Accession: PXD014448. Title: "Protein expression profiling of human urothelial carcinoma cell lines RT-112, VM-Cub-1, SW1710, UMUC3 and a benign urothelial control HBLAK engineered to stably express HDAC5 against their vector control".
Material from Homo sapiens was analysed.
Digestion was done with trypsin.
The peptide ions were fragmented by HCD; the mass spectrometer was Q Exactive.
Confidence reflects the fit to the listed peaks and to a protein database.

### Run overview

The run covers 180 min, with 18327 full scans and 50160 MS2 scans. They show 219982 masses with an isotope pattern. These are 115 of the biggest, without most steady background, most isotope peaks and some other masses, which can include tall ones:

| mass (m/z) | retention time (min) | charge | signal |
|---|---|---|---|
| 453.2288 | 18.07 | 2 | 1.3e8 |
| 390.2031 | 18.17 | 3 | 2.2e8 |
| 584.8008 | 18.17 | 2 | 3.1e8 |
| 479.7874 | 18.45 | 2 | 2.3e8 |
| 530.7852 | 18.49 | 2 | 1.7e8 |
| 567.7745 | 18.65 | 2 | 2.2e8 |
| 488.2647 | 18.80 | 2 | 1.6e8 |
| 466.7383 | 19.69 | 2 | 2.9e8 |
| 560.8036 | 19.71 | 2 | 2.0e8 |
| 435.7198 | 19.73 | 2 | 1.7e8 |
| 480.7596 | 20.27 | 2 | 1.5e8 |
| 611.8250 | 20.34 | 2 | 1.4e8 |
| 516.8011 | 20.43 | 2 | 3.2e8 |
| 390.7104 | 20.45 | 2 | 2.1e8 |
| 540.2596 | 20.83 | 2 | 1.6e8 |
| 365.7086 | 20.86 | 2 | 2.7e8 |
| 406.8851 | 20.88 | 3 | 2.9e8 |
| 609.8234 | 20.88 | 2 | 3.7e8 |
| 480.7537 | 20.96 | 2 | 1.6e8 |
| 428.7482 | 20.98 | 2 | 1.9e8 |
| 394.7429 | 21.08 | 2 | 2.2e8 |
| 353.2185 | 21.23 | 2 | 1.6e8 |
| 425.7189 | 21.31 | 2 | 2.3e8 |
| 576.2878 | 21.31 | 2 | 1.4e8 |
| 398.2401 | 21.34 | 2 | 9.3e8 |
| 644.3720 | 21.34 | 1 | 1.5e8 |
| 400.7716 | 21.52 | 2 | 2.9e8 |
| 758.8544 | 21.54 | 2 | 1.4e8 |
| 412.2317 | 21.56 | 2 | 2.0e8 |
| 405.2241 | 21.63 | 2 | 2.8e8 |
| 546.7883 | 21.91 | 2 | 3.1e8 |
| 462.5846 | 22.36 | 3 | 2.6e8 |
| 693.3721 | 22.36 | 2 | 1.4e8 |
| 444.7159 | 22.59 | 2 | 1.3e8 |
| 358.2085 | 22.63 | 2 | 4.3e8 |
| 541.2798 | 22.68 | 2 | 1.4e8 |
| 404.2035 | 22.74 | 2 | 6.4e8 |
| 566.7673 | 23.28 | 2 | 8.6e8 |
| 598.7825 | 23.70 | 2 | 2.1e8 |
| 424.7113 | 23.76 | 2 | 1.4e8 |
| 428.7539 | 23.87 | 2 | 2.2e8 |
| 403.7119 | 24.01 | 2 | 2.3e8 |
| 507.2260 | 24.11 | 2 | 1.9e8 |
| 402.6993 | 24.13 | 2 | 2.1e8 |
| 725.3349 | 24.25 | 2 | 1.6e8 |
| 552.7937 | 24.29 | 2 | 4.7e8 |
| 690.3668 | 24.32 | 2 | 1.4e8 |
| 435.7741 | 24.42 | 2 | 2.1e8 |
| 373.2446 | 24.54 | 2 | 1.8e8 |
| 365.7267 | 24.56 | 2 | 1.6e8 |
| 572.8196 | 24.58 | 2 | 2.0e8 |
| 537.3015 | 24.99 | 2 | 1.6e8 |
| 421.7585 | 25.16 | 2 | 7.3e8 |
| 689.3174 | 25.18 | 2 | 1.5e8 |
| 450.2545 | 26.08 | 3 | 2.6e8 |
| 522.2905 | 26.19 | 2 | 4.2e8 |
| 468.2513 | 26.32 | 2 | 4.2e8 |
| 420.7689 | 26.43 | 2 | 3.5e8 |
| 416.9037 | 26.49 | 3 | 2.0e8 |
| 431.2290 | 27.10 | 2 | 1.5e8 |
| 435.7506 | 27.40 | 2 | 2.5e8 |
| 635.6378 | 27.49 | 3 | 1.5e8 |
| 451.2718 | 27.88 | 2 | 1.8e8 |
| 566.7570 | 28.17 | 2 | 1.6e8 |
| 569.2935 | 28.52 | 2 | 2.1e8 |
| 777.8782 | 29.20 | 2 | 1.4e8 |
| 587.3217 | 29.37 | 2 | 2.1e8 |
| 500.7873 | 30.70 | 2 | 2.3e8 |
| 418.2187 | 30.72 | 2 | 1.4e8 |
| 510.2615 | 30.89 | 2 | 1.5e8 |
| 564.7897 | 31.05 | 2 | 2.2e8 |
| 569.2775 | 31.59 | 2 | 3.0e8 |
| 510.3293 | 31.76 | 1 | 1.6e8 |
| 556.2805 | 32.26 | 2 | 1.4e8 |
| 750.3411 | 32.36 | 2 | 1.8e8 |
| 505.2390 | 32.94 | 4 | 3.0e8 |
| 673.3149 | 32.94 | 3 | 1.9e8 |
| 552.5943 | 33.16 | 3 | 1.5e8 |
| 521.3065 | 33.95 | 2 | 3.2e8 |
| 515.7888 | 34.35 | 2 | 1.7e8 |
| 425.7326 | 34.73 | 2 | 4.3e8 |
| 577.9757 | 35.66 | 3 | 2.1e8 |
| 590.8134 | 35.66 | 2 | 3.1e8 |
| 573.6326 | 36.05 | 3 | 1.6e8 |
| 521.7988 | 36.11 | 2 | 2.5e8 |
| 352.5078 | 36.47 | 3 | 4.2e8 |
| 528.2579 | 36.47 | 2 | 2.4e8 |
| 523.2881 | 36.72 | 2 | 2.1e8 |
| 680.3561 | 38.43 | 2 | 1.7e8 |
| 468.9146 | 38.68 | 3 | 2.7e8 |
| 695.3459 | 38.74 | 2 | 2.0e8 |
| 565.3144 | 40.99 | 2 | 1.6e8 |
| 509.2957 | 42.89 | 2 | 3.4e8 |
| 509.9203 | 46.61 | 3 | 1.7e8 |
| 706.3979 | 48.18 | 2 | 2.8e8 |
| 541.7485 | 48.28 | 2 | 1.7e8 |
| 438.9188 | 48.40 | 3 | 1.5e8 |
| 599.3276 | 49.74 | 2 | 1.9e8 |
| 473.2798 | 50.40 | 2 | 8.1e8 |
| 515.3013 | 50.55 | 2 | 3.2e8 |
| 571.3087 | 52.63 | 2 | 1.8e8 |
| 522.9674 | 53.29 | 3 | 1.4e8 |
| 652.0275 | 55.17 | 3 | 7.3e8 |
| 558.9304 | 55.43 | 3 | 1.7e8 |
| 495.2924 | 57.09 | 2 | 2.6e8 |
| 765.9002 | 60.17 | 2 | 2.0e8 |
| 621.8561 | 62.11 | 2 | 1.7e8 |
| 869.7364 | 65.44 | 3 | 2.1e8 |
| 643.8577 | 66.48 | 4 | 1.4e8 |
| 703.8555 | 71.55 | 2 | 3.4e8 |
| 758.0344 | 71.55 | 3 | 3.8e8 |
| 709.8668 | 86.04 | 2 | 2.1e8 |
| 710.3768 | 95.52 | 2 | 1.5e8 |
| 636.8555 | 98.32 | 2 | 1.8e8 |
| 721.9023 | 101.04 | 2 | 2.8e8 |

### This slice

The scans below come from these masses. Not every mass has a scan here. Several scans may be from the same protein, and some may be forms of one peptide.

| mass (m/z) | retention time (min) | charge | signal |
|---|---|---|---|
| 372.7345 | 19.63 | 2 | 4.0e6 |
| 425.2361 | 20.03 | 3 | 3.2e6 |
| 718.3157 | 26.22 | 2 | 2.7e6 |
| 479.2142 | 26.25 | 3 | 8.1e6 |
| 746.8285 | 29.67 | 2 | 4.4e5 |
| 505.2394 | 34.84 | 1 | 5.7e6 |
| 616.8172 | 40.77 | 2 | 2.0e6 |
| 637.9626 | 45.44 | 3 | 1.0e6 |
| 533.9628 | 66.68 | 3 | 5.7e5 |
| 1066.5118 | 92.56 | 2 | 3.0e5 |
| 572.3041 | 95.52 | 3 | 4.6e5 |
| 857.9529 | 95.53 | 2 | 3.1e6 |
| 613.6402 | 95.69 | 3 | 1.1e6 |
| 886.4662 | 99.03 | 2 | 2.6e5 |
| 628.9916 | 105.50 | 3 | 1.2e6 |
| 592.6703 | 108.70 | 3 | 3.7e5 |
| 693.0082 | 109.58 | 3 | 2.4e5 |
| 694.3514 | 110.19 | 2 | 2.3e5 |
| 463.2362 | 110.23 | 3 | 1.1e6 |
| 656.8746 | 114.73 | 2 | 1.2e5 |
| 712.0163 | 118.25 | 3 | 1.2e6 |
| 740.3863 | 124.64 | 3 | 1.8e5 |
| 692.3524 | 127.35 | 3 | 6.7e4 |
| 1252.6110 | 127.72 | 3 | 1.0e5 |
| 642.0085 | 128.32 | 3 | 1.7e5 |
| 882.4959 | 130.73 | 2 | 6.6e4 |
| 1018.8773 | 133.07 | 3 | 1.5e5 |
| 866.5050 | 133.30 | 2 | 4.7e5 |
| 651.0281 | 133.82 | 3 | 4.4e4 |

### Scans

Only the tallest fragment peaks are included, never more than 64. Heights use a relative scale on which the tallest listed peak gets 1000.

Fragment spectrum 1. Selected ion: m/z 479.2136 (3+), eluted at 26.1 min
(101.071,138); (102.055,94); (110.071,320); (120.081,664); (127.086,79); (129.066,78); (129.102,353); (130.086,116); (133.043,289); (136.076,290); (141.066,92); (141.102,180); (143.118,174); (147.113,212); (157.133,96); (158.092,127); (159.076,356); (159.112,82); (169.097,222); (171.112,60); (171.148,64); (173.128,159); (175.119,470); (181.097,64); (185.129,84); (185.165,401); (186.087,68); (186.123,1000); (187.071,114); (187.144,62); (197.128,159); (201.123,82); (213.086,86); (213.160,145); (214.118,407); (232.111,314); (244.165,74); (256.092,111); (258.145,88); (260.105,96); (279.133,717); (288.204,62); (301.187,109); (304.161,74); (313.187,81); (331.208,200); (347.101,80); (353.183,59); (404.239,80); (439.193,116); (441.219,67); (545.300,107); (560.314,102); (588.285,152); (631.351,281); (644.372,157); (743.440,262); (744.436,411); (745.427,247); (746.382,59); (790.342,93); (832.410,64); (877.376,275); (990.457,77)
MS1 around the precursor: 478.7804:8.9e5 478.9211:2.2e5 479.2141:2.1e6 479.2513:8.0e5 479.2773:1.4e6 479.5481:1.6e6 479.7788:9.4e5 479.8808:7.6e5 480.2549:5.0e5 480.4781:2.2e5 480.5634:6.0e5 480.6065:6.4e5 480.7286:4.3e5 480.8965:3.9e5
Best match: DAC(+57.02)VISSDFHER
Chance of being right: 99%
Marked peaks: {"imm(F)": 120.081, "y1": 175.119, "a2": 159.076, "imm(H)": 110.071, "imm(C(cam))": 133.043, "y7": 877.376, "y4": 588.285, "y1-NH3": 158.092, "y7(2+)": 439.193, "b2": 187.071, "imm(E)": 102.055, "y6": 790.342, "b3": 347.101, "y8": 990.457, "y2": 304.161, "y3": 441.219}

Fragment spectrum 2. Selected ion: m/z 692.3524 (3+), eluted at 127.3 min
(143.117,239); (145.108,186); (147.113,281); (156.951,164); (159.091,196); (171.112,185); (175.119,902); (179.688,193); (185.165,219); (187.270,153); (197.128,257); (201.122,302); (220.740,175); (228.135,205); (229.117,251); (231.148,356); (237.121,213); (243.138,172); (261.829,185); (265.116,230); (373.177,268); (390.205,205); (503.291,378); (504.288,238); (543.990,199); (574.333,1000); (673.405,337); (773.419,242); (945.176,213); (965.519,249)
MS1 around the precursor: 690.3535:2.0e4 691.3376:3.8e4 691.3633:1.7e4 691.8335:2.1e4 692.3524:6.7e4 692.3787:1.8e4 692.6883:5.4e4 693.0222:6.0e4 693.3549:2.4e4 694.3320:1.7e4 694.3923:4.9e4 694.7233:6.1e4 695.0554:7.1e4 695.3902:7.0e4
Best match: GLFVC(+57.02)C(+57.02)LFLEYVALSQR
Chance of being right: 90%
Marked peaks: {"y5": 574.333, "y1": 175.119, "y4": 503.291, "y6": 673.405, "int(LS)": 201.122, "y3-NH3": 373.177, "y8": 965.519, "a2": 143.117, "y3": 390.205, "b2": 171.112}

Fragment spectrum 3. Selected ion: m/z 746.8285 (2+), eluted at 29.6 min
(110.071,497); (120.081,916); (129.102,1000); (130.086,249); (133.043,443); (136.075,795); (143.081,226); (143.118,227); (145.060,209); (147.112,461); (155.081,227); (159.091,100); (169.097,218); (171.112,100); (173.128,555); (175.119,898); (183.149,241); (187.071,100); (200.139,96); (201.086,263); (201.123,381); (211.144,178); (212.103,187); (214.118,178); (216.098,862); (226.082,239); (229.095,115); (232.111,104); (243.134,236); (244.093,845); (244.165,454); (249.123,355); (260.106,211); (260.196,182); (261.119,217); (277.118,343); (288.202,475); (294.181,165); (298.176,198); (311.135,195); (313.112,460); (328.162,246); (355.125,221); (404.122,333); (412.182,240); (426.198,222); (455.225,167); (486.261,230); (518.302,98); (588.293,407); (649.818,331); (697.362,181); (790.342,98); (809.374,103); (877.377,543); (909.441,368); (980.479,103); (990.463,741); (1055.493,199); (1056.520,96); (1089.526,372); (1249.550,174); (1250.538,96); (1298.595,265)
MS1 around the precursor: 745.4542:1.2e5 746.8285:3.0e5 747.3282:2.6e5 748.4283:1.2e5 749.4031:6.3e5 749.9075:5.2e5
Best match: (+57.02)-DAC(+57.02)VISSDFHER
Chance of being right: 45%
Could also be: D(+57.02)AC(+57.02)VISSDFHER (10%); something else (45%)
Marked peaks (first sequence): {"imm(F)": 120.081, "y1": 175.119, "a2": 216.098, "b2": 244.093, "y8": 990.463, "y7": 877.377, "imm(H)": 110.071, "imm(C(cam))": 133.043, "y4": 588.293, "y9": 1089.526, "b3": 404.122, "b2-H2O": 226.082, "a1": 145.060, "y10": 1249.550, "b7": 790.342}

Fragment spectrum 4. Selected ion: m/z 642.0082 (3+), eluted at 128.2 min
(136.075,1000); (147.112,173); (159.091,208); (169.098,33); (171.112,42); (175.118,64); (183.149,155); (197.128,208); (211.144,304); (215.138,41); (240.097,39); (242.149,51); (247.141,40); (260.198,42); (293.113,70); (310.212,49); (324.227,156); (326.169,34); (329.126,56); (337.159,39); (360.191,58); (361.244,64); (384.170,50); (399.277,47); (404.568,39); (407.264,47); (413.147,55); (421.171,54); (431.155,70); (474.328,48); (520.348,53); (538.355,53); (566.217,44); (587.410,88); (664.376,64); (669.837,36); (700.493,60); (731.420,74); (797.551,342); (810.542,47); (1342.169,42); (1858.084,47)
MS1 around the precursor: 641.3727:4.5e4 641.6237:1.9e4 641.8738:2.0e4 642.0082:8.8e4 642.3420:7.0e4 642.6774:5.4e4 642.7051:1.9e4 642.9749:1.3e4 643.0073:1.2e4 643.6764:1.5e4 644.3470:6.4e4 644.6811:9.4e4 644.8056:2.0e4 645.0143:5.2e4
Best match: EDWYEQLYPLILTLK
Chance of being right: 99%
Marked peaks: {"imm(Y)": 136.075, "y7": 797.551, "int(PL)": 211.144, "imm(W)": 159.091, "int(LT-H2O)": 197.128, "y1": 147.112, "int(PLI)": 324.227, "int(PL-CO)": 183.149, "y5": 587.410, "b3": 431.155, "int(YE)": 293.113, "y3": 361.244, "y6": 700.493, "b3-H2O": 413.147, "int(YEQ)": 421.171, "int(PLILT)": 538.355, "int(QL)": 242.149, "y4": 474.328, "y7(2+)": 399.277, "y2": 260.198, "int(LT)": 215.138}

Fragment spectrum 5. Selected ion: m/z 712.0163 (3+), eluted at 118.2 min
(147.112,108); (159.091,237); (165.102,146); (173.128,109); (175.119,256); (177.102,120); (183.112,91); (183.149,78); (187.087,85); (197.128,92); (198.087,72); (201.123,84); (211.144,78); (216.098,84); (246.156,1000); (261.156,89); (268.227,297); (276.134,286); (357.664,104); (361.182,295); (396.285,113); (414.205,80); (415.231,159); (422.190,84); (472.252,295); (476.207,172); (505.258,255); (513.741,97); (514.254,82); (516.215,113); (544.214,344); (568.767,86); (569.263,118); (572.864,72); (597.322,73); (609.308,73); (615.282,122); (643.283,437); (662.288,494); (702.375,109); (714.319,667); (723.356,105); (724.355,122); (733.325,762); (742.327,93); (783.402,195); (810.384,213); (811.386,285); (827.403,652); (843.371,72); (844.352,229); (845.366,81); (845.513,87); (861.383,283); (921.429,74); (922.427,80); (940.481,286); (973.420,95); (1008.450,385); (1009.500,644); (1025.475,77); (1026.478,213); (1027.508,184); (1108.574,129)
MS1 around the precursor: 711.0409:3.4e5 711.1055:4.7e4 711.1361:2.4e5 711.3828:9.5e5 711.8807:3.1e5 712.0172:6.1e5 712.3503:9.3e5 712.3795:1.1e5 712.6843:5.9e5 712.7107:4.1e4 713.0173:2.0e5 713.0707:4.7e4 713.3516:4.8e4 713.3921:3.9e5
Best match: (+57.02)-FSDHVALLSVFQAWDDAR
Chance of being right: 45%
Could also be: FSDH(+57.02)VALLSVFQAWDDAR (20%); something else (35%)
Marked peaks (first sequence): {"y2": 246.156, "y6": 733.325, "b6": 714.319, "b7": 827.403, "b9-H2O": 1009.500, "y5": 662.288, "b5": 643.283, "y8": 1008.450, "b4": 544.214, "y3": 361.182, "int(FQ)": 276.134, "b8": 940.481, "y7": 861.383, "y1": 175.119, "b9-H2O(2+)": 505.258, "imm(W)": 159.091, "y7-NH3": 844.352, "y4": 476.207, "b10-H2O": 1108.574, "a1": 177.102, "int(LS-CO)": 173.128, "b6(2+)": 357.664, "int(LS-H2O)": 183.112, "int(LS)": 201.123, "y7-H2O(2+)": 422.190, "b7(2+)": 414.205, "y7-H2O": 843.371}

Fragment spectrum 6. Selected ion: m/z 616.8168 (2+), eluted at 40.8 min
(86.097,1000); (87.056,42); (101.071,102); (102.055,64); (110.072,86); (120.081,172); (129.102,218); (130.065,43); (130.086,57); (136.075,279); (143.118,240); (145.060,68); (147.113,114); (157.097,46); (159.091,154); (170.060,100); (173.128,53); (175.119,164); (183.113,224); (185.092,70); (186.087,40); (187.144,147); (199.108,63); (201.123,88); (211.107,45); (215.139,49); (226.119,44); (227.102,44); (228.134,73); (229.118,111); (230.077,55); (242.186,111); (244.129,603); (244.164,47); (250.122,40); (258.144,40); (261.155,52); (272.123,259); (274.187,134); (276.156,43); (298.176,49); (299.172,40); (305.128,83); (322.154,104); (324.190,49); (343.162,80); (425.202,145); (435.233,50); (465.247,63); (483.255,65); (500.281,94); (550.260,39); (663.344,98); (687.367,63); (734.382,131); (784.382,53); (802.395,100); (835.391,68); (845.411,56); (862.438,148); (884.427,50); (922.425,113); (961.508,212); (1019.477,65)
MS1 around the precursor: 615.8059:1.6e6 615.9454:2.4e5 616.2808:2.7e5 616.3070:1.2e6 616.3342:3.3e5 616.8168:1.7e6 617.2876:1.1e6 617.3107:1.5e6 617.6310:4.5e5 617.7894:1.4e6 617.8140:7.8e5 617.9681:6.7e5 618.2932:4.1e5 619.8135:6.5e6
Best match: (+57.02)-DVVQAYPEVR
Chance of being right: 70%
Could also be: something else (30%)
Marked peaks: {"a2": 244.129, "imm(Y)": 136.075, "b2": 272.123, "y8": 961.508, "y1": 175.119, "y7": 862.438, "y2": 274.187, "y6": 734.382, "imm(Q)": 101.071, "y5": 663.344, "y4": 500.281, "a1": 145.060, "y4-NH3": 483.255, "imm(E)": 102.055, "y7-NH3": 845.411, "int(VQA)": 299.172}

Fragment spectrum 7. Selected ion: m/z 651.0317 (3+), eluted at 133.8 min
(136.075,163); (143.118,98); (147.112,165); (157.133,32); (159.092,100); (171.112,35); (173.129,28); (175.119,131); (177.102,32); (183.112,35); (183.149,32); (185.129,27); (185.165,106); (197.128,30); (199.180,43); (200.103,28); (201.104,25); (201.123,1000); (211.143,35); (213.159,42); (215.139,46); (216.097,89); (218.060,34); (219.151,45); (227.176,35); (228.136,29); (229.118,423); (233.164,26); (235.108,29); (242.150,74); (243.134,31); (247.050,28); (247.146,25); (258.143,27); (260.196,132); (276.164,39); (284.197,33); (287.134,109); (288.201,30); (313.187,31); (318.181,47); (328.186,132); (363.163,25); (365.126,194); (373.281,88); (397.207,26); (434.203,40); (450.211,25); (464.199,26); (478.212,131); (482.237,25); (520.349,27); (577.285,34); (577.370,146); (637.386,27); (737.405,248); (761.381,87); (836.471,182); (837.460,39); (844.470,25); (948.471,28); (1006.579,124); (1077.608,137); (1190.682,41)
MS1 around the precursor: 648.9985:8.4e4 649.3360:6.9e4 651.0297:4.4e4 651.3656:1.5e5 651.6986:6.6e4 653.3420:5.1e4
Best match: DIVFSQALAGLVC(+57.02)GFIIK
Chance of being right: 99%
Marked peaks: {"a2": 201.123, "b2": 229.118, "y6": 737.405, "int(C(+57.02)GF)": 365.126, "y7": 836.471, "y1": 147.112, "y5": 577.370, "y10": 1077.608, "y2": 260.196, "b3": 328.186, "int(C(+57.02)GFI)": 478.212, "y9": 1006.579, "int(SQA)": 287.134, "int(IV-CO)": 185.165, "int(GL-CO)": 143.118, "int(SQ)": 216.097, "y3": 373.281, "b7": 761.381, "int(LAG)": 242.150, "int(GFI)": 318.181, "int(VF-CO)": 219.151, "int(II-CO)": 199.180, "int(IV)": 213.159, "int(FSQA)": 434.203, "int(II)": 227.176, "int(GL)": 171.112, "int(C(+57.02)G)": 218.060, "int(AL-CO)": 157.133, "int(QAL)": 313.187, "int(FS)": 235.108, "int(QA)": 200.103, "y4": 520.349, "int(AL)": 185.129, "int(VC(+57.02)GF)": 464.199, "int(VF)": 247.146, "int(FSQ)": 363.163}

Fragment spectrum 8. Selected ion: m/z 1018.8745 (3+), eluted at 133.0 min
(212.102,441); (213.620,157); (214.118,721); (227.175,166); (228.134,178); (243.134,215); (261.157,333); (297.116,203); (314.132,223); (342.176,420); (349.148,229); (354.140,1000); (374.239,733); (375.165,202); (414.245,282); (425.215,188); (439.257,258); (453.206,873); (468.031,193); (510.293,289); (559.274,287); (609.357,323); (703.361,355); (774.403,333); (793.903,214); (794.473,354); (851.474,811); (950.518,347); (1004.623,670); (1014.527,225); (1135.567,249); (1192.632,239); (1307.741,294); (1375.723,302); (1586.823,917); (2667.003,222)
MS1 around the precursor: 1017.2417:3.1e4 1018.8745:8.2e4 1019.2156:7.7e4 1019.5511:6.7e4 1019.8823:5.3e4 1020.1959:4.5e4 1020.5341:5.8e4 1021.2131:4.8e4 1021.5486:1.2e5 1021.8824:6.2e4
Best match: (+57.02)-GVQPLLDAVLEYLPNPSEVQNYAILNK
Chance of being right: 40%
Could also be: something else (60%)
Marked peaks: {"y14": 1586.823, "b8": 851.474, "y3": 374.239, "b2": 214.118, "b3": 342.176, "b9": 950.518, "y2": 261.157, "int(PLLDAV)": 609.357, "y12": 1375.723, "int(PLLDA)": 510.293, "int(PLLD)": 439.257, "int(NYA)": 349.148, "int(PSE)": 314.132, "y14(2+)": 793.903}

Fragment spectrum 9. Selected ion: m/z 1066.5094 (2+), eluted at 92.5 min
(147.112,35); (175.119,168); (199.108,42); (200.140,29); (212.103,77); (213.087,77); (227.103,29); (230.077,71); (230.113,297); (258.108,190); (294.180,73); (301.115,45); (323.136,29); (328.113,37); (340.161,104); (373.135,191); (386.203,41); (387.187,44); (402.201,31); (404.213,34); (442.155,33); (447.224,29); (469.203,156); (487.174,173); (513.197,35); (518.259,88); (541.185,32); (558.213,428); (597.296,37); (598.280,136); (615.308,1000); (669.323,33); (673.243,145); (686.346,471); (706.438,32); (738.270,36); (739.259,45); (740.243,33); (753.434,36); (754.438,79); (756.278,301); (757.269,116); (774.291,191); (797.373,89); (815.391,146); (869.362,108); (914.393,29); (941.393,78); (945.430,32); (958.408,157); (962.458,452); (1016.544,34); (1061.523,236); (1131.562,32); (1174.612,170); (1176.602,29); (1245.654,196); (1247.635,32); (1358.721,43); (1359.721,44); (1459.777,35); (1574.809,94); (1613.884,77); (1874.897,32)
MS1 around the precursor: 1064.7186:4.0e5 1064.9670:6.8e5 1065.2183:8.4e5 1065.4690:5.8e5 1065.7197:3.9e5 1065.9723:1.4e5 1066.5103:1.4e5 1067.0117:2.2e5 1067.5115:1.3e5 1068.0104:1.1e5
Best match: (+57.02)-AEDNADTLALVFEAPNQEK
Chance of being right: 75%
Could also be: something else (25%)
Marked peaks: {"y5": 615.308, "y6": 686.346, "y8": 962.458, "b5": 558.213, "b7-H2O": 756.278, "a2": 230.113, "y9": 1061.523, "y11": 1245.654, "b3": 373.135, "b7": 774.291, "b2": 258.108, "b4": 487.174, "y10": 1174.612, "b9": 958.408, "int(PNQE)": 469.203, "y7": 815.391, "b6": 673.243, "y5-NH3": 598.280, "b7-NH3": 757.269, "b8-H2O": 869.362, "int(PNQ)": 340.161, "y14": 1574.809, "y7-H2O": 797.373, "y4": 518.259, "b9-NH3": 941.393, "int(PN)": 212.103, "int(DN)": 230.077, "int(DNA)": 301.115, "y3-NH3": 387.187, "y12 M+1": 1359.721, "y12": 1358.721, "y3-H2O": 386.203, "y5-H2O": 597.296, "y1": 147.112, "y13": 1459.777, "y3": 404.213, "y6-NH3": 669.323, "y17": 1874.897, "y8-NH3": 945.430, "b5-NH3": 541.185, "int(VFEA)": 447.224}

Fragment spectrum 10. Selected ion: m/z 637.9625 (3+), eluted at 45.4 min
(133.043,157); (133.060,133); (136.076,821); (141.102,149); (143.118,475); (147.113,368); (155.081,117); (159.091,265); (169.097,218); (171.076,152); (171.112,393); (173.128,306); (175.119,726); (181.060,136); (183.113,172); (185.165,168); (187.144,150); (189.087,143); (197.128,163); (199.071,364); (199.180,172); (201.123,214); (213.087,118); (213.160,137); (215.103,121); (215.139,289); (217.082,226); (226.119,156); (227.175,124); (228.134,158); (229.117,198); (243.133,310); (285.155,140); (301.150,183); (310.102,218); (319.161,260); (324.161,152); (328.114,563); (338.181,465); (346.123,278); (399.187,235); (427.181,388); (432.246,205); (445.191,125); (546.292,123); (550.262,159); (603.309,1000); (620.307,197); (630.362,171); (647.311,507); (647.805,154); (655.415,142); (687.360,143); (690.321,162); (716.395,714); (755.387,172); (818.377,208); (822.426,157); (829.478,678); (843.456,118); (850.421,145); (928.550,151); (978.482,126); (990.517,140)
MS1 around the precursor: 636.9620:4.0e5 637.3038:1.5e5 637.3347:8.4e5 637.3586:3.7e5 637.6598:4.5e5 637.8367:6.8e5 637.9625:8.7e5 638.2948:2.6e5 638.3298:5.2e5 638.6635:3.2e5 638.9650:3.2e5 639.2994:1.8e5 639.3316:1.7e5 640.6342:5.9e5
Best match: VDSAATSGYEIGNPPDYR
Chance of being right: 90%
Marked peaks: {"imm(Y)": 136.076, "y1": 175.119, "y5": 647.311, "y2": 338.181, "y7": 818.377, "y4": 550.262, "y5(2+)": 324.161, "b2": 215.103}

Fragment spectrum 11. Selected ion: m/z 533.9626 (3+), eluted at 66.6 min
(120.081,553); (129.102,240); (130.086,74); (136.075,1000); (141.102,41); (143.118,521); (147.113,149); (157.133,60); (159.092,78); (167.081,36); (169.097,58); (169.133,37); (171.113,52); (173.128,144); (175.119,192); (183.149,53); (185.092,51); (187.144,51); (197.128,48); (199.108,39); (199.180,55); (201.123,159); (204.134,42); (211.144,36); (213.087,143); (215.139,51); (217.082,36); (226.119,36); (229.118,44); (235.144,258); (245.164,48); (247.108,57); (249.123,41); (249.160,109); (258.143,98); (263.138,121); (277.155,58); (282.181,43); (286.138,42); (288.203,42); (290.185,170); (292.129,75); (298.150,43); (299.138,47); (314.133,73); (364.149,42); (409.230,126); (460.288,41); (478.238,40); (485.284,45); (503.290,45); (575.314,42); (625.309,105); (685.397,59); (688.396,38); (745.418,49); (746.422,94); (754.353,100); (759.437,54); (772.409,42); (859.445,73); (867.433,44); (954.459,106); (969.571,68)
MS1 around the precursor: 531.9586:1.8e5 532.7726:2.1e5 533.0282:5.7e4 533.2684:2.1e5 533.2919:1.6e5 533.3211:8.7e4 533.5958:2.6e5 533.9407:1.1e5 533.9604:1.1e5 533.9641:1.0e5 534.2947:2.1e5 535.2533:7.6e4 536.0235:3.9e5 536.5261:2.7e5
Best match: (+57.02)-LFPDTPLALDANKK
Chance of being right: 75%
Could also be: something else (25%)
Marked peaks: {"imm(F)": 120.081, "a1": 143.118, "y1-H2O": 129.102, "a2": 290.185, "y1": 147.113, "y1-NH3": 130.086, "int(PDT)": 314.133, "y9": 969.571, "y7": 759.437, "b1": 171.113, "y9(2+)": 485.284, "int(PLA)": 282.181, "y5": 575.314, "y4": 460.288, "y6": 688.396}

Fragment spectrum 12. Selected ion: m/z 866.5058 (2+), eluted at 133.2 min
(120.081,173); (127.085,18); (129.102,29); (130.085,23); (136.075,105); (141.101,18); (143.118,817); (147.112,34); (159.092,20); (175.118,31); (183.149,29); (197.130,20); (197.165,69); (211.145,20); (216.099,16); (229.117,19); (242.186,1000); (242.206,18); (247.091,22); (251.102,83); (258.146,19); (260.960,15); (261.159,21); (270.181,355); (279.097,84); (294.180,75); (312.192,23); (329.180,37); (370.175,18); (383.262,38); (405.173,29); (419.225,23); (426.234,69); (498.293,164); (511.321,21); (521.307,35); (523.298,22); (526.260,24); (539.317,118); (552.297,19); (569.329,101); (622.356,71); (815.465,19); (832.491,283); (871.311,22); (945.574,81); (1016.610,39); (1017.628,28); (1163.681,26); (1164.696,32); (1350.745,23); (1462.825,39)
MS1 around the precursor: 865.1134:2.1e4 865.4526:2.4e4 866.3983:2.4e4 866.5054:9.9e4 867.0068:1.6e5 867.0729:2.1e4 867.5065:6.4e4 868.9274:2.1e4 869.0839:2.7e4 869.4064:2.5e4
Best match: (+57.02)-LVLDAFALPLTNLFK
Chance of being right: 75%
Could also be: something else (25%)
Marked peaks: {"a2": 242.186, "a1": 143.118, "b2": 270.181, "y7": 832.491, "imm(F)": 120.081, "b4": 498.293, "int(PLTNL)": 539.317, "b5": 569.329, "y8": 945.574, "y2": 294.180, "y5": 622.356, "int(PLTN)": 426.234, "y9": 1016.610, "y13": 1462.825, "b3": 383.262, "int(LTN)": 329.180, "y4": 521.307, "y1": 147.112, "y1-H2O": 129.102, "int(DAFA)": 405.173, "int(LP-CO)": 183.149, "y10": 1163.681, "int(PLT)": 312.192, "y1-NH3": 130.085, "int(LF)": 261.159, "int(LP)": 211.145, "int(LD)": 229.117, "y7-NH3": 815.465, "int(TN)": 216.099}

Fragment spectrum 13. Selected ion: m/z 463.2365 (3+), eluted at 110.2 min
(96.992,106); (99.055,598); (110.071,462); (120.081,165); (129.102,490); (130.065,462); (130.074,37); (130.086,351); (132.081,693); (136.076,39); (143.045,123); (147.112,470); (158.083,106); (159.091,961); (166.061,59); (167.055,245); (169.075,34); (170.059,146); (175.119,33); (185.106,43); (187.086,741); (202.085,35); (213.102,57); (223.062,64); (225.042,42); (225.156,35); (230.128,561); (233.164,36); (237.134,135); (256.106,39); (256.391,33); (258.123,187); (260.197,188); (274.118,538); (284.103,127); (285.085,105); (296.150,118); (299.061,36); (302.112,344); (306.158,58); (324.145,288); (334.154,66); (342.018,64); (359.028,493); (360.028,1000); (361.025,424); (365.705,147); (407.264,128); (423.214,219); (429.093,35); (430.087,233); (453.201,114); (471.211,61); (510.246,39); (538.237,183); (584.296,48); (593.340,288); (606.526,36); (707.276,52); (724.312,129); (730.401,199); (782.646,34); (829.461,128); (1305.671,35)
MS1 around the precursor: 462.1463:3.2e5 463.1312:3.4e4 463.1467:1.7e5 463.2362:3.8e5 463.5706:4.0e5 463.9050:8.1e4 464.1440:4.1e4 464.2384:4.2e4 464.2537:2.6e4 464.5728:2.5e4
Best match: AWDWVHWFLK
Chance of being right: 98%
Marked peaks: {"imm(W)": 159.091, "a2": 230.128, "y1-H2O": 129.102, "y1": 147.112, "imm(H)": 110.071, "y1-NH3": 130.086, "y4": 593.340, "int(WVH)": 423.214, "y5": 730.401, "y2": 260.197, "b2": 258.123, "int(DWVH)": 538.237, "imm(F)": 120.081, "y5(2+)": 365.705, "y3": 407.264, "int(HWF)": 471.211, "int(HWFL)": 584.296}

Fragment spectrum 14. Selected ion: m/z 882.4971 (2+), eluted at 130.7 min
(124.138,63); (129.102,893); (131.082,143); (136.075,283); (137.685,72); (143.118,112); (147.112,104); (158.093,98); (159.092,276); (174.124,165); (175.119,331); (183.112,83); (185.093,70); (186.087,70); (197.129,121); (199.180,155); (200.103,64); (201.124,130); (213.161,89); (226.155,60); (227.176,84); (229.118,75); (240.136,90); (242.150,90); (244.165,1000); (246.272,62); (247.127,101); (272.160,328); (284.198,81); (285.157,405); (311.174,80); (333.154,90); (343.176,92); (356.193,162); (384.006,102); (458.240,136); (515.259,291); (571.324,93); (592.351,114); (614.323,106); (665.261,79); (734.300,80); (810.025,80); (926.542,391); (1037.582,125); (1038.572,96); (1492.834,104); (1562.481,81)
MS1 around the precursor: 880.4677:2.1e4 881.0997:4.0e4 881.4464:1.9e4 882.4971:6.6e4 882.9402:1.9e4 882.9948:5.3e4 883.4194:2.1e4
Best match: (+57.02)-TIWGVLGLGAFGFQLK
Chance of being right: 40%
Could also be: something else (60%)
Marked peaks: {"a2": 244.165, "y1-H2O": 129.102, "b2": 272.160, "b4": 515.259, "imm(W)": 159.092, "a1": 131.082, "b3": 458.240, "y10": 1037.582, "y5": 592.351, "b5": 614.323, "y1": 147.112, "y14": 1492.834, "int(WGV)": 343.176, "int(GFQ)": 333.154, "int(LGA)": 242.150, "int(LGL)": 284.198}

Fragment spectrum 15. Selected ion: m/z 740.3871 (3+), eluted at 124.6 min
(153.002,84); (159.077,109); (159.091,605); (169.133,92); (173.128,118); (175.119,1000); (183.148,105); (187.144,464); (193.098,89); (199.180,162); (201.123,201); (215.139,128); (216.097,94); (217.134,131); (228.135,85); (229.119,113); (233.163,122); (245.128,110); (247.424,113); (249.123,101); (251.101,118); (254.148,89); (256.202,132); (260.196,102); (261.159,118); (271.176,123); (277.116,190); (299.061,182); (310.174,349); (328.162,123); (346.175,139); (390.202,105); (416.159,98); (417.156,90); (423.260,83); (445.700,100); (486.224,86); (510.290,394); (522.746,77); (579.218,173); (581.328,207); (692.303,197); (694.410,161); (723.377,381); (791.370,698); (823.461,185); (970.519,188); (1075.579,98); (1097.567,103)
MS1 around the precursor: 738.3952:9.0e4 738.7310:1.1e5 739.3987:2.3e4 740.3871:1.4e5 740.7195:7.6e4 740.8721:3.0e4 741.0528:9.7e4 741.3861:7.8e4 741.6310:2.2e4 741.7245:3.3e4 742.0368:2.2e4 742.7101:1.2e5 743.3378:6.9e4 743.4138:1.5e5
Best match: YDHYLVPFTLFELASLYK
Chance of being right: 99%
Marked peaks: {"b6": 791.370, "y4": 510.290, "y2": 310.174, "y5": 581.328, "b5": 692.303, "y8": 970.519, "y7": 823.461, "b4": 579.218, "y6": 694.410, "int(PFT)": 346.175, "int(PFT-H2O)": 328.162, "a2": 251.101, "int(LFE)": 390.202, "b3": 416.159, "y3": 423.260}

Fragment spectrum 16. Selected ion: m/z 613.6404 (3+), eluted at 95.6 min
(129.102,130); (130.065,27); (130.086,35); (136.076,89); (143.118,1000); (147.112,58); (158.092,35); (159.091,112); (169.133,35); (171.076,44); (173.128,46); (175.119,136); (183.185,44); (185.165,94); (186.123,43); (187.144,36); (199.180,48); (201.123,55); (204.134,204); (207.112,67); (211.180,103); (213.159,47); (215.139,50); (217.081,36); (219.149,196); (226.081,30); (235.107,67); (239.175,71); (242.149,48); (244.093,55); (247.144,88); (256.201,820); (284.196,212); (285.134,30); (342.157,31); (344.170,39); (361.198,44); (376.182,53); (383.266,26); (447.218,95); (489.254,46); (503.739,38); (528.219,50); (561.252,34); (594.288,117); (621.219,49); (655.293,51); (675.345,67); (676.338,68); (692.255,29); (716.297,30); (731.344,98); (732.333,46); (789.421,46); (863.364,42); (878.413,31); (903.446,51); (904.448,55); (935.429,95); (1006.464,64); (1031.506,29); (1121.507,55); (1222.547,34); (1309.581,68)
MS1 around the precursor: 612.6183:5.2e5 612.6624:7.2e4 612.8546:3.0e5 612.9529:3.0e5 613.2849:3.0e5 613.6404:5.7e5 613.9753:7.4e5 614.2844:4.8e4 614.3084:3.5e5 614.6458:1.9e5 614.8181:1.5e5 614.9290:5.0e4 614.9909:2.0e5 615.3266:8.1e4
Best match: (+57.02)-LLVFSTDAGFHFAGDGK
Chance of being right: 70%
Could also be: something else (30%)
Marked peaks: {"a1": 143.118, "a2": 256.201, "b2": 284.196, "y2": 204.134, "int(VF-CO)": 219.149, "y1-H2O": 129.102, "y6": 594.288, "y7": 731.344, "y9": 935.429, "y5": 447.218, "int(LV-CO)": 185.165, "int(VF)": 247.144, "y13": 1309.581, "int(FS-CO)": 207.112, "int(FS)": 235.107, "y10": 1006.464, "y1": 147.112, "int(DAG)": 244.093, "y11": 1121.507, "y4": 376.182, "y13(2+)": 655.293, "int(LV)": 213.159, "y2-H2O": 186.123, "y10(2+)": 503.739, "int(TD)": 217.081, "y1-NH3": 130.086, "y11(2+)": 561.252, "y12": 1222.547, "y8": 878.413, "int(GFH)": 342.157, "int(FH)": 285.134, "b3": 383.266}

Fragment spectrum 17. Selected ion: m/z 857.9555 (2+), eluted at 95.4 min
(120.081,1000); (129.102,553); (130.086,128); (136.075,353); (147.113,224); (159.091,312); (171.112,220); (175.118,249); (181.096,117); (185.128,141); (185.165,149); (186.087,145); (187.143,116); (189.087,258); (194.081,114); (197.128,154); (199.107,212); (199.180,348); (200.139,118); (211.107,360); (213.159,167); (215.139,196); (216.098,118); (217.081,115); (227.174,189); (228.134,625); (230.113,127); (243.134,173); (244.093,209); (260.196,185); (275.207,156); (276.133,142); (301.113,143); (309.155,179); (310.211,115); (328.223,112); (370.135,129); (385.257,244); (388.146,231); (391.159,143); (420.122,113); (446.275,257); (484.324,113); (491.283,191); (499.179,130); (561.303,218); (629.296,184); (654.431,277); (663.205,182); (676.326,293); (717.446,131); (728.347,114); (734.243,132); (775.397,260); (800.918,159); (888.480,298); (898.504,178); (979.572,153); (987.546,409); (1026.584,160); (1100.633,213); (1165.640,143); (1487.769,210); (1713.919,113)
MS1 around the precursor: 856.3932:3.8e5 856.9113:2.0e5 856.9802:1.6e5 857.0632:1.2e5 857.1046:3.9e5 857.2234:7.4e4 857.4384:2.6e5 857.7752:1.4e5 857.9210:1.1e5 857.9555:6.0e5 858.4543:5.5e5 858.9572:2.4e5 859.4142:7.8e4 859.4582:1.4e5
Best match: VQSDGQIVLVDDWIK
Chance of being right: 99%
Marked peaks: {"b2": 228.134, "y1-H2O": 129.102, "y8": 987.546, "b2-NH3": 211.107, "imm(W)": 159.091, "y7": 888.480, "y5": 676.326, "y6": 775.397, "y3": 446.275, "int(QSDG)": 388.146, "y1": 147.113, "y4": 561.303, "y9": 1100.633, "y13": 1487.769, "y2": 260.196, "int(DGQ)": 301.113, "y1-NH3": 130.086, "a2": 200.139}

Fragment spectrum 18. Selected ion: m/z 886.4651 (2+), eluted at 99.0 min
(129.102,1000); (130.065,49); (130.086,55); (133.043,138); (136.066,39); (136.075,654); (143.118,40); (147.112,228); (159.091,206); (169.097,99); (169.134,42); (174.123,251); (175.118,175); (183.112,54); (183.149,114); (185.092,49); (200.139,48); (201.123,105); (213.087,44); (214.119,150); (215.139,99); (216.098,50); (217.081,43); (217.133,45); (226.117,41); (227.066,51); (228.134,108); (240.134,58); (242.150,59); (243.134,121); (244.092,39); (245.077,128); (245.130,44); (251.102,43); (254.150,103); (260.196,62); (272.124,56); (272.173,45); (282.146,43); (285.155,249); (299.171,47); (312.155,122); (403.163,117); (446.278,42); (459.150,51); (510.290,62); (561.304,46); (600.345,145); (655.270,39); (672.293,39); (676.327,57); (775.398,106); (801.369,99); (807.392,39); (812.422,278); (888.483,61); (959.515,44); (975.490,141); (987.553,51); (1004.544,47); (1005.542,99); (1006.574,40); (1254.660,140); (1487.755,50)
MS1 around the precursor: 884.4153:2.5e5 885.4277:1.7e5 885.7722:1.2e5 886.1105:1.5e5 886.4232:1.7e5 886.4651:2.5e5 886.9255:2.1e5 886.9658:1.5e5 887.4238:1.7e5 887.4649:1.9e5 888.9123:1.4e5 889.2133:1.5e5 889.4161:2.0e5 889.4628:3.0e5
Relative to scan 17, this peptide measures about 57.02 Da heavier. Shared peaks include that scan's y2, y3, y4, y5, y6, y7, y8 and y13. Moved by the same mass: scan 17's b2 to 285.155.
Best match: (+57.02)-VQSDGQIVLVDDWIK
Chance of being right: 75%
Could also be: something else (25%)
Marked peaks: {"a1": 129.102, "b2": 285.155, "y1": 147.112, "imm(W)": 159.091, "y6": 775.398, "y2": 260.196, "y7": 888.483, "y5": 676.327, "y1-NH3": 130.086, "y8": 987.553, "y13": 1487.755, "int(GQI)": 299.171, "y4": 561.304, "y3": 446.278, "b6": 672.293, "b6-NH3": 655.270}

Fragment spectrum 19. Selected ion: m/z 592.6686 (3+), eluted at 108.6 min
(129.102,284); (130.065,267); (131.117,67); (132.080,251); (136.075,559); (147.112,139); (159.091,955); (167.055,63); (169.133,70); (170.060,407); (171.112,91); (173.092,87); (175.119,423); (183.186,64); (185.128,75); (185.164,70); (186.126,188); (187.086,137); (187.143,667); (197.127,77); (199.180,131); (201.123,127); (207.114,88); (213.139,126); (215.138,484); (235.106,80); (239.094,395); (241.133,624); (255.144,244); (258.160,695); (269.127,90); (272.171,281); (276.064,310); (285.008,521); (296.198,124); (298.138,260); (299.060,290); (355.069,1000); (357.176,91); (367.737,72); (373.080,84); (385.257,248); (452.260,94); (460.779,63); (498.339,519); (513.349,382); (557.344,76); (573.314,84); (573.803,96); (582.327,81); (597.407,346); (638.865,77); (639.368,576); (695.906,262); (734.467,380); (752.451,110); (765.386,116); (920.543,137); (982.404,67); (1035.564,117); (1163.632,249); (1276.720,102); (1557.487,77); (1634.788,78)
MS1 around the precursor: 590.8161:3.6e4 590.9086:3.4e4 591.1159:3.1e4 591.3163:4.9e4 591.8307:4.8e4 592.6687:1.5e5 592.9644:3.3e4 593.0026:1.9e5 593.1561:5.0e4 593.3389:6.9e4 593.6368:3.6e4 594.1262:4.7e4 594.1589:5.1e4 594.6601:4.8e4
Best match: WVTLLQDWHVILPR
Chance of being right: 99%
Marked peaks: {"imm(W)": 159.091, "a2": 258.160, "y4": 498.339, "y1": 175.119, "y6": 734.467, "y5": 597.407, "y2": 272.171, "y9": 1163.632, "y3": 385.257, "y2-NH3": 255.144, "y7": 920.543, "y8": 1035.564, "y10": 1276.720, "y9-NH3(2+)": 573.803, "y7-NH3(2+)": 452.260, "int(LQD)": 357.176, "y9-H2O(2+)": 573.314, "y9(2+)": 582.327, "y10(2+)": 638.865, "y6(2+)": 367.737, "y7(2+)": 460.779}

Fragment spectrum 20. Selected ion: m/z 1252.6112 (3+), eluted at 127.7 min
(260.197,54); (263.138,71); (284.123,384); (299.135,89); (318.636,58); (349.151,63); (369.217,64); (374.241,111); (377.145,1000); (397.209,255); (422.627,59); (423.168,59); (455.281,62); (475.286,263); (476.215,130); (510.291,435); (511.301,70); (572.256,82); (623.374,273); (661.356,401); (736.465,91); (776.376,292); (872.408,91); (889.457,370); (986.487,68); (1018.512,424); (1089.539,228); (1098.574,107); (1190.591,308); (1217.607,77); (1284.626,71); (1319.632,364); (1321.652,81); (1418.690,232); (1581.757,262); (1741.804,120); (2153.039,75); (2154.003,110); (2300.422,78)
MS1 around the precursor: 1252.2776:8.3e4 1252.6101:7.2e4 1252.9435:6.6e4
Best match: NDFVPADILLLSSSEPNSLC(+57.02)YVETAELDGETNLK selected as M+2
Chance of being right: 95%
Marked peaks: {"b3": 377.145, "int(PADIL)": 510.291, "y9": 1018.512, "y6": 661.356, "int(PAD)": 284.123, "y8": 889.457, "y12": 1319.632, "y11": 1190.591, "y7": 776.376, "int(PADILL)": 623.374, "y4": 475.286, "y14": 1581.757, "int(PADI)": 397.209, "y13": 1418.690, "y10": 1089.539, "b4": 476.215, "y15": 1741.804, "y3": 374.241, "b10": 1098.574, "b8": 872.408, "int(PNS)": 299.135, "y19": 2153.039, "int(YV)": 263.138, "a3": 349.151, "int(C(+57.02)YV)": 423.168, "y2": 260.197}

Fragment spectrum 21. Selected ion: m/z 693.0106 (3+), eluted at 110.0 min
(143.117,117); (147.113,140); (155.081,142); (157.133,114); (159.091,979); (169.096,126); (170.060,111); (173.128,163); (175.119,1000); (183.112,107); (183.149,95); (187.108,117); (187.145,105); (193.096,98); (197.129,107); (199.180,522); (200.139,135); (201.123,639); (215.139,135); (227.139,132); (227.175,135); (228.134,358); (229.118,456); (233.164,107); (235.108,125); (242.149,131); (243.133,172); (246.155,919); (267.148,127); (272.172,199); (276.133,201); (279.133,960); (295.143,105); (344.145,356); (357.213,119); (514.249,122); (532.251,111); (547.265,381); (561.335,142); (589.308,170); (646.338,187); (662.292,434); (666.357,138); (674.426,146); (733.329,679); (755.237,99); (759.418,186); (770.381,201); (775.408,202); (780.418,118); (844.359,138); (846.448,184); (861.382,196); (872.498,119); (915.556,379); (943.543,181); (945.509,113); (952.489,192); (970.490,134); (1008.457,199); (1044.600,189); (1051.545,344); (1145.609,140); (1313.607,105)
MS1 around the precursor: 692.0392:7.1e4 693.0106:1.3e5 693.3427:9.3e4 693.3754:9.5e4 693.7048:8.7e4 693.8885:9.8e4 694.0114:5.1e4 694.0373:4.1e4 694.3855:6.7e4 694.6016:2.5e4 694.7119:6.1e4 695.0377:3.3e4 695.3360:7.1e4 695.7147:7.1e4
Best match: FSDHVALLSVFQAWDDAR
Chance of being right: 95%
Marked peaks: {"y1": 175.119, "imm(W)": 159.091, "y2": 246.155, "y6": 733.329, "y5": 662.292, "b10-H2O": 1051.545, "b7": 770.381, "y8": 1008.457, "y7": 861.382, "b9-H2O": 952.489, "y7-NH3": 844.359, "b9": 970.490, "b2": 235.108}

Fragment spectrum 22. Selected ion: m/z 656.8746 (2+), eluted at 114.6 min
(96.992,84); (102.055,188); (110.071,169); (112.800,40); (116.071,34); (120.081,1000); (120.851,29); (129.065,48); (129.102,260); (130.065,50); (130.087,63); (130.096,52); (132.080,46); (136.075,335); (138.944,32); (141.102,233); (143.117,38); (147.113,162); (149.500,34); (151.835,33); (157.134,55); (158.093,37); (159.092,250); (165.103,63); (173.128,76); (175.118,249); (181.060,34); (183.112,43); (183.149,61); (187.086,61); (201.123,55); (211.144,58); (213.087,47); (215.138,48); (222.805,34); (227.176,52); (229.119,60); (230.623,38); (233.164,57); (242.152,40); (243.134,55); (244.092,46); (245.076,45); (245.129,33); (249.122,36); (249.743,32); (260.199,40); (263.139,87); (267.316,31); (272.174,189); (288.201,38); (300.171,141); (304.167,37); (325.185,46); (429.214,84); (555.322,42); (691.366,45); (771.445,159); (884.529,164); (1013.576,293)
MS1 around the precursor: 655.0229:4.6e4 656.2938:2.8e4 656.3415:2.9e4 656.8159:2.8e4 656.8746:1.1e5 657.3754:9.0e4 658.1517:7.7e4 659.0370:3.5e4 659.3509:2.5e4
Best match: LWELLC(+57.02)PLLR
Chance of being right: 99%
Marked peaks: {"y8": 1013.576, "imm(W)": 159.092, "y1": 175.118, "a2": 272.174, "imm(E)": 102.055, "y7": 884.529, "y6": 771.445, "b2": 300.171, "b3": 429.214, "y2": 288.201, "y1-NH3": 158.093}

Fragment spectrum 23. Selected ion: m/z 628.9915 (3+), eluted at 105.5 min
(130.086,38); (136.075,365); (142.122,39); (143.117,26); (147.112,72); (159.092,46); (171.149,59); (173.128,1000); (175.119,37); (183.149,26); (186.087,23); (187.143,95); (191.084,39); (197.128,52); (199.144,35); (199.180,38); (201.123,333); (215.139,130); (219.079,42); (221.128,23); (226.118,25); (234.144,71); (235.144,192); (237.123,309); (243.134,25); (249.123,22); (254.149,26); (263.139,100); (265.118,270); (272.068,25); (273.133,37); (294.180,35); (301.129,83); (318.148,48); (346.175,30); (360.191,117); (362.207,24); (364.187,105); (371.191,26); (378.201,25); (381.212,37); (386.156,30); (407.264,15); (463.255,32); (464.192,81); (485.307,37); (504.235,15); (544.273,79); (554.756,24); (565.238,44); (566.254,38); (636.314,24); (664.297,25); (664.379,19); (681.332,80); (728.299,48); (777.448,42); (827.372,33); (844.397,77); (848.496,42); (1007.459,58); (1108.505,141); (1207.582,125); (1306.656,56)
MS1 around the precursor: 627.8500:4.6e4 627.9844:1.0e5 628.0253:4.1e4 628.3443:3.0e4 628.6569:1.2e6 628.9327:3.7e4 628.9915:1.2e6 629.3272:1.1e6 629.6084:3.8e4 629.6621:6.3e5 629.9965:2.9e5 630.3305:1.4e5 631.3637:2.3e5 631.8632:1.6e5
Best match: MSATFIGNNTAIQELFK
Chance of being right: 90%
Marked peaks: {"b11": 1108.505, "y1": 147.112, "b2": 219.079, "y6": 777.448, "a2": 191.084, "y1-NH3": 130.086, "y2": 294.180, "y3": 407.264}
Likely also present: SIITYVVTYYHYFSK (3+, m/z 628.66): b2 201.123, y2 234.144, y3 381.212, y4 544.273, y5 681.332, y6 844.397, y7 1007.459, y9 1207.582

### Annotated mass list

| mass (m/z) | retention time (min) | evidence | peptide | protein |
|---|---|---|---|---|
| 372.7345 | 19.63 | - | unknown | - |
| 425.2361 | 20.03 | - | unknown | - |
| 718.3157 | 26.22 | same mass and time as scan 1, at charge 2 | DAC(+57.02)VISSDFHER | TM9SF2 |
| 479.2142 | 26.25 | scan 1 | DAC(+57.02)VISSDFHER | TM9SF2 |
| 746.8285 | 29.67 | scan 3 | (+57.02)-DAC(+57.02)VISSDFHER (only a guess) | TM9SF2, if the peptide is right |
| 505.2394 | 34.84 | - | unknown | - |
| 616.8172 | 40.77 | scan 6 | (+57.02)-DVVQAYPEVR (uncertain) | DHX9, if the peptide is right |
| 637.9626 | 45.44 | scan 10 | VDSAATSGYEIGNPPDYR | ACP1 |
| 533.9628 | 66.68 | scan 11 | (+57.02)-LFPDTPLALDANKK (uncertain) | ILF3, if the peptide is right |
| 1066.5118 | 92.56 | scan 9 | (+57.02)-AEDNADTLALVFEAPNQEK (uncertain) | PCNA, if the peptide is right |
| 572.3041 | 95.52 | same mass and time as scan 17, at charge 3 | VQSDGQIVLVDDWIK | DHX9 |
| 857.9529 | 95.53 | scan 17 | VQSDGQIVLVDDWIK | DHX9 |
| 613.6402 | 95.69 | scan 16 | (+57.02)-LLVFSTDAGFHFAGDGK (uncertain) | ITGB1, if the peptide is right |
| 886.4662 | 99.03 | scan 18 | (+57.02)-VQSDGQIVLVDDWIK (uncertain) | DHX9, if the peptide is right |
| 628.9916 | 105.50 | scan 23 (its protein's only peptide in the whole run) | MSATFIGNNTAIQELFK | TUBB8 (rests on one peptide) |
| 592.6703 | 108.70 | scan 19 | WVTLLQDWHVILPR | PEDS1 (or a close relative) |
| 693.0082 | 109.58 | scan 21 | FSDHVALLSVFQAWDDAR | DHX9 |
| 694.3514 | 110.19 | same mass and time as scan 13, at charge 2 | AWDWVHWFLK | MBOAT7 |
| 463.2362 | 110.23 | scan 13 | AWDWVHWFLK | MBOAT7 |
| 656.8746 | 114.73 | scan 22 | LWELLC(+57.02)PLLR | PSME4 |
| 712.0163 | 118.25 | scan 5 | (+57.02)-FSDHVALLSVFQAWDDAR (only a guess) | DHX9, if the peptide is right |
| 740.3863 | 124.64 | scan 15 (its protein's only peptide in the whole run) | YDHYLVPFTLFELASLYK | TTC39B (rests on one peptide) |
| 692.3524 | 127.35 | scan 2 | GLFVC(+57.02)C(+57.02)LFLEYVALSQR | NOP14 |
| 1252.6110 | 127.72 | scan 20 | NDFVPADILLLSSSEPNSLC(+57.02)YVETAELDGETNLK selected as M+2 | ATP8B1 |
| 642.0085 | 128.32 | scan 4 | EDWYEQLYPLILTLK | INPP4B |
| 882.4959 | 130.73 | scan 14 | (+57.02)-TIWGVLGLGAFGFQLK (only a guess) | BPNT1, if the peptide is right |
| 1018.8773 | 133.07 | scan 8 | (+57.02)-GVQPLLDAVLEYLPNPSEVQNYAILNK (only a guess) | GFM1, if the peptide is right |
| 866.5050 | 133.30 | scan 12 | (+57.02)-LVLDAFALPLTNLFK (uncertain) | CSE1L, if the peptide is right |
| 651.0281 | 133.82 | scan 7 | DIVFSQALAGLVC(+57.02)GFIIK | INPP4B |

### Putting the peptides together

- Scans 4 and 7: 2 peptides of Inositol polyphosphate 4-phosphatase type II (INPP4B, O15327). These scans cover residues 574-588 and 625-642 of its 924 residues.
- Scans 17 and 21: 2 peptides of ATP-dependent RNA helicase A (DHX9, Q08211). These scans cover residues 912-929 and 1075-1089 of its 1270 residues. Scans 5, 6 and 18 may belong here too.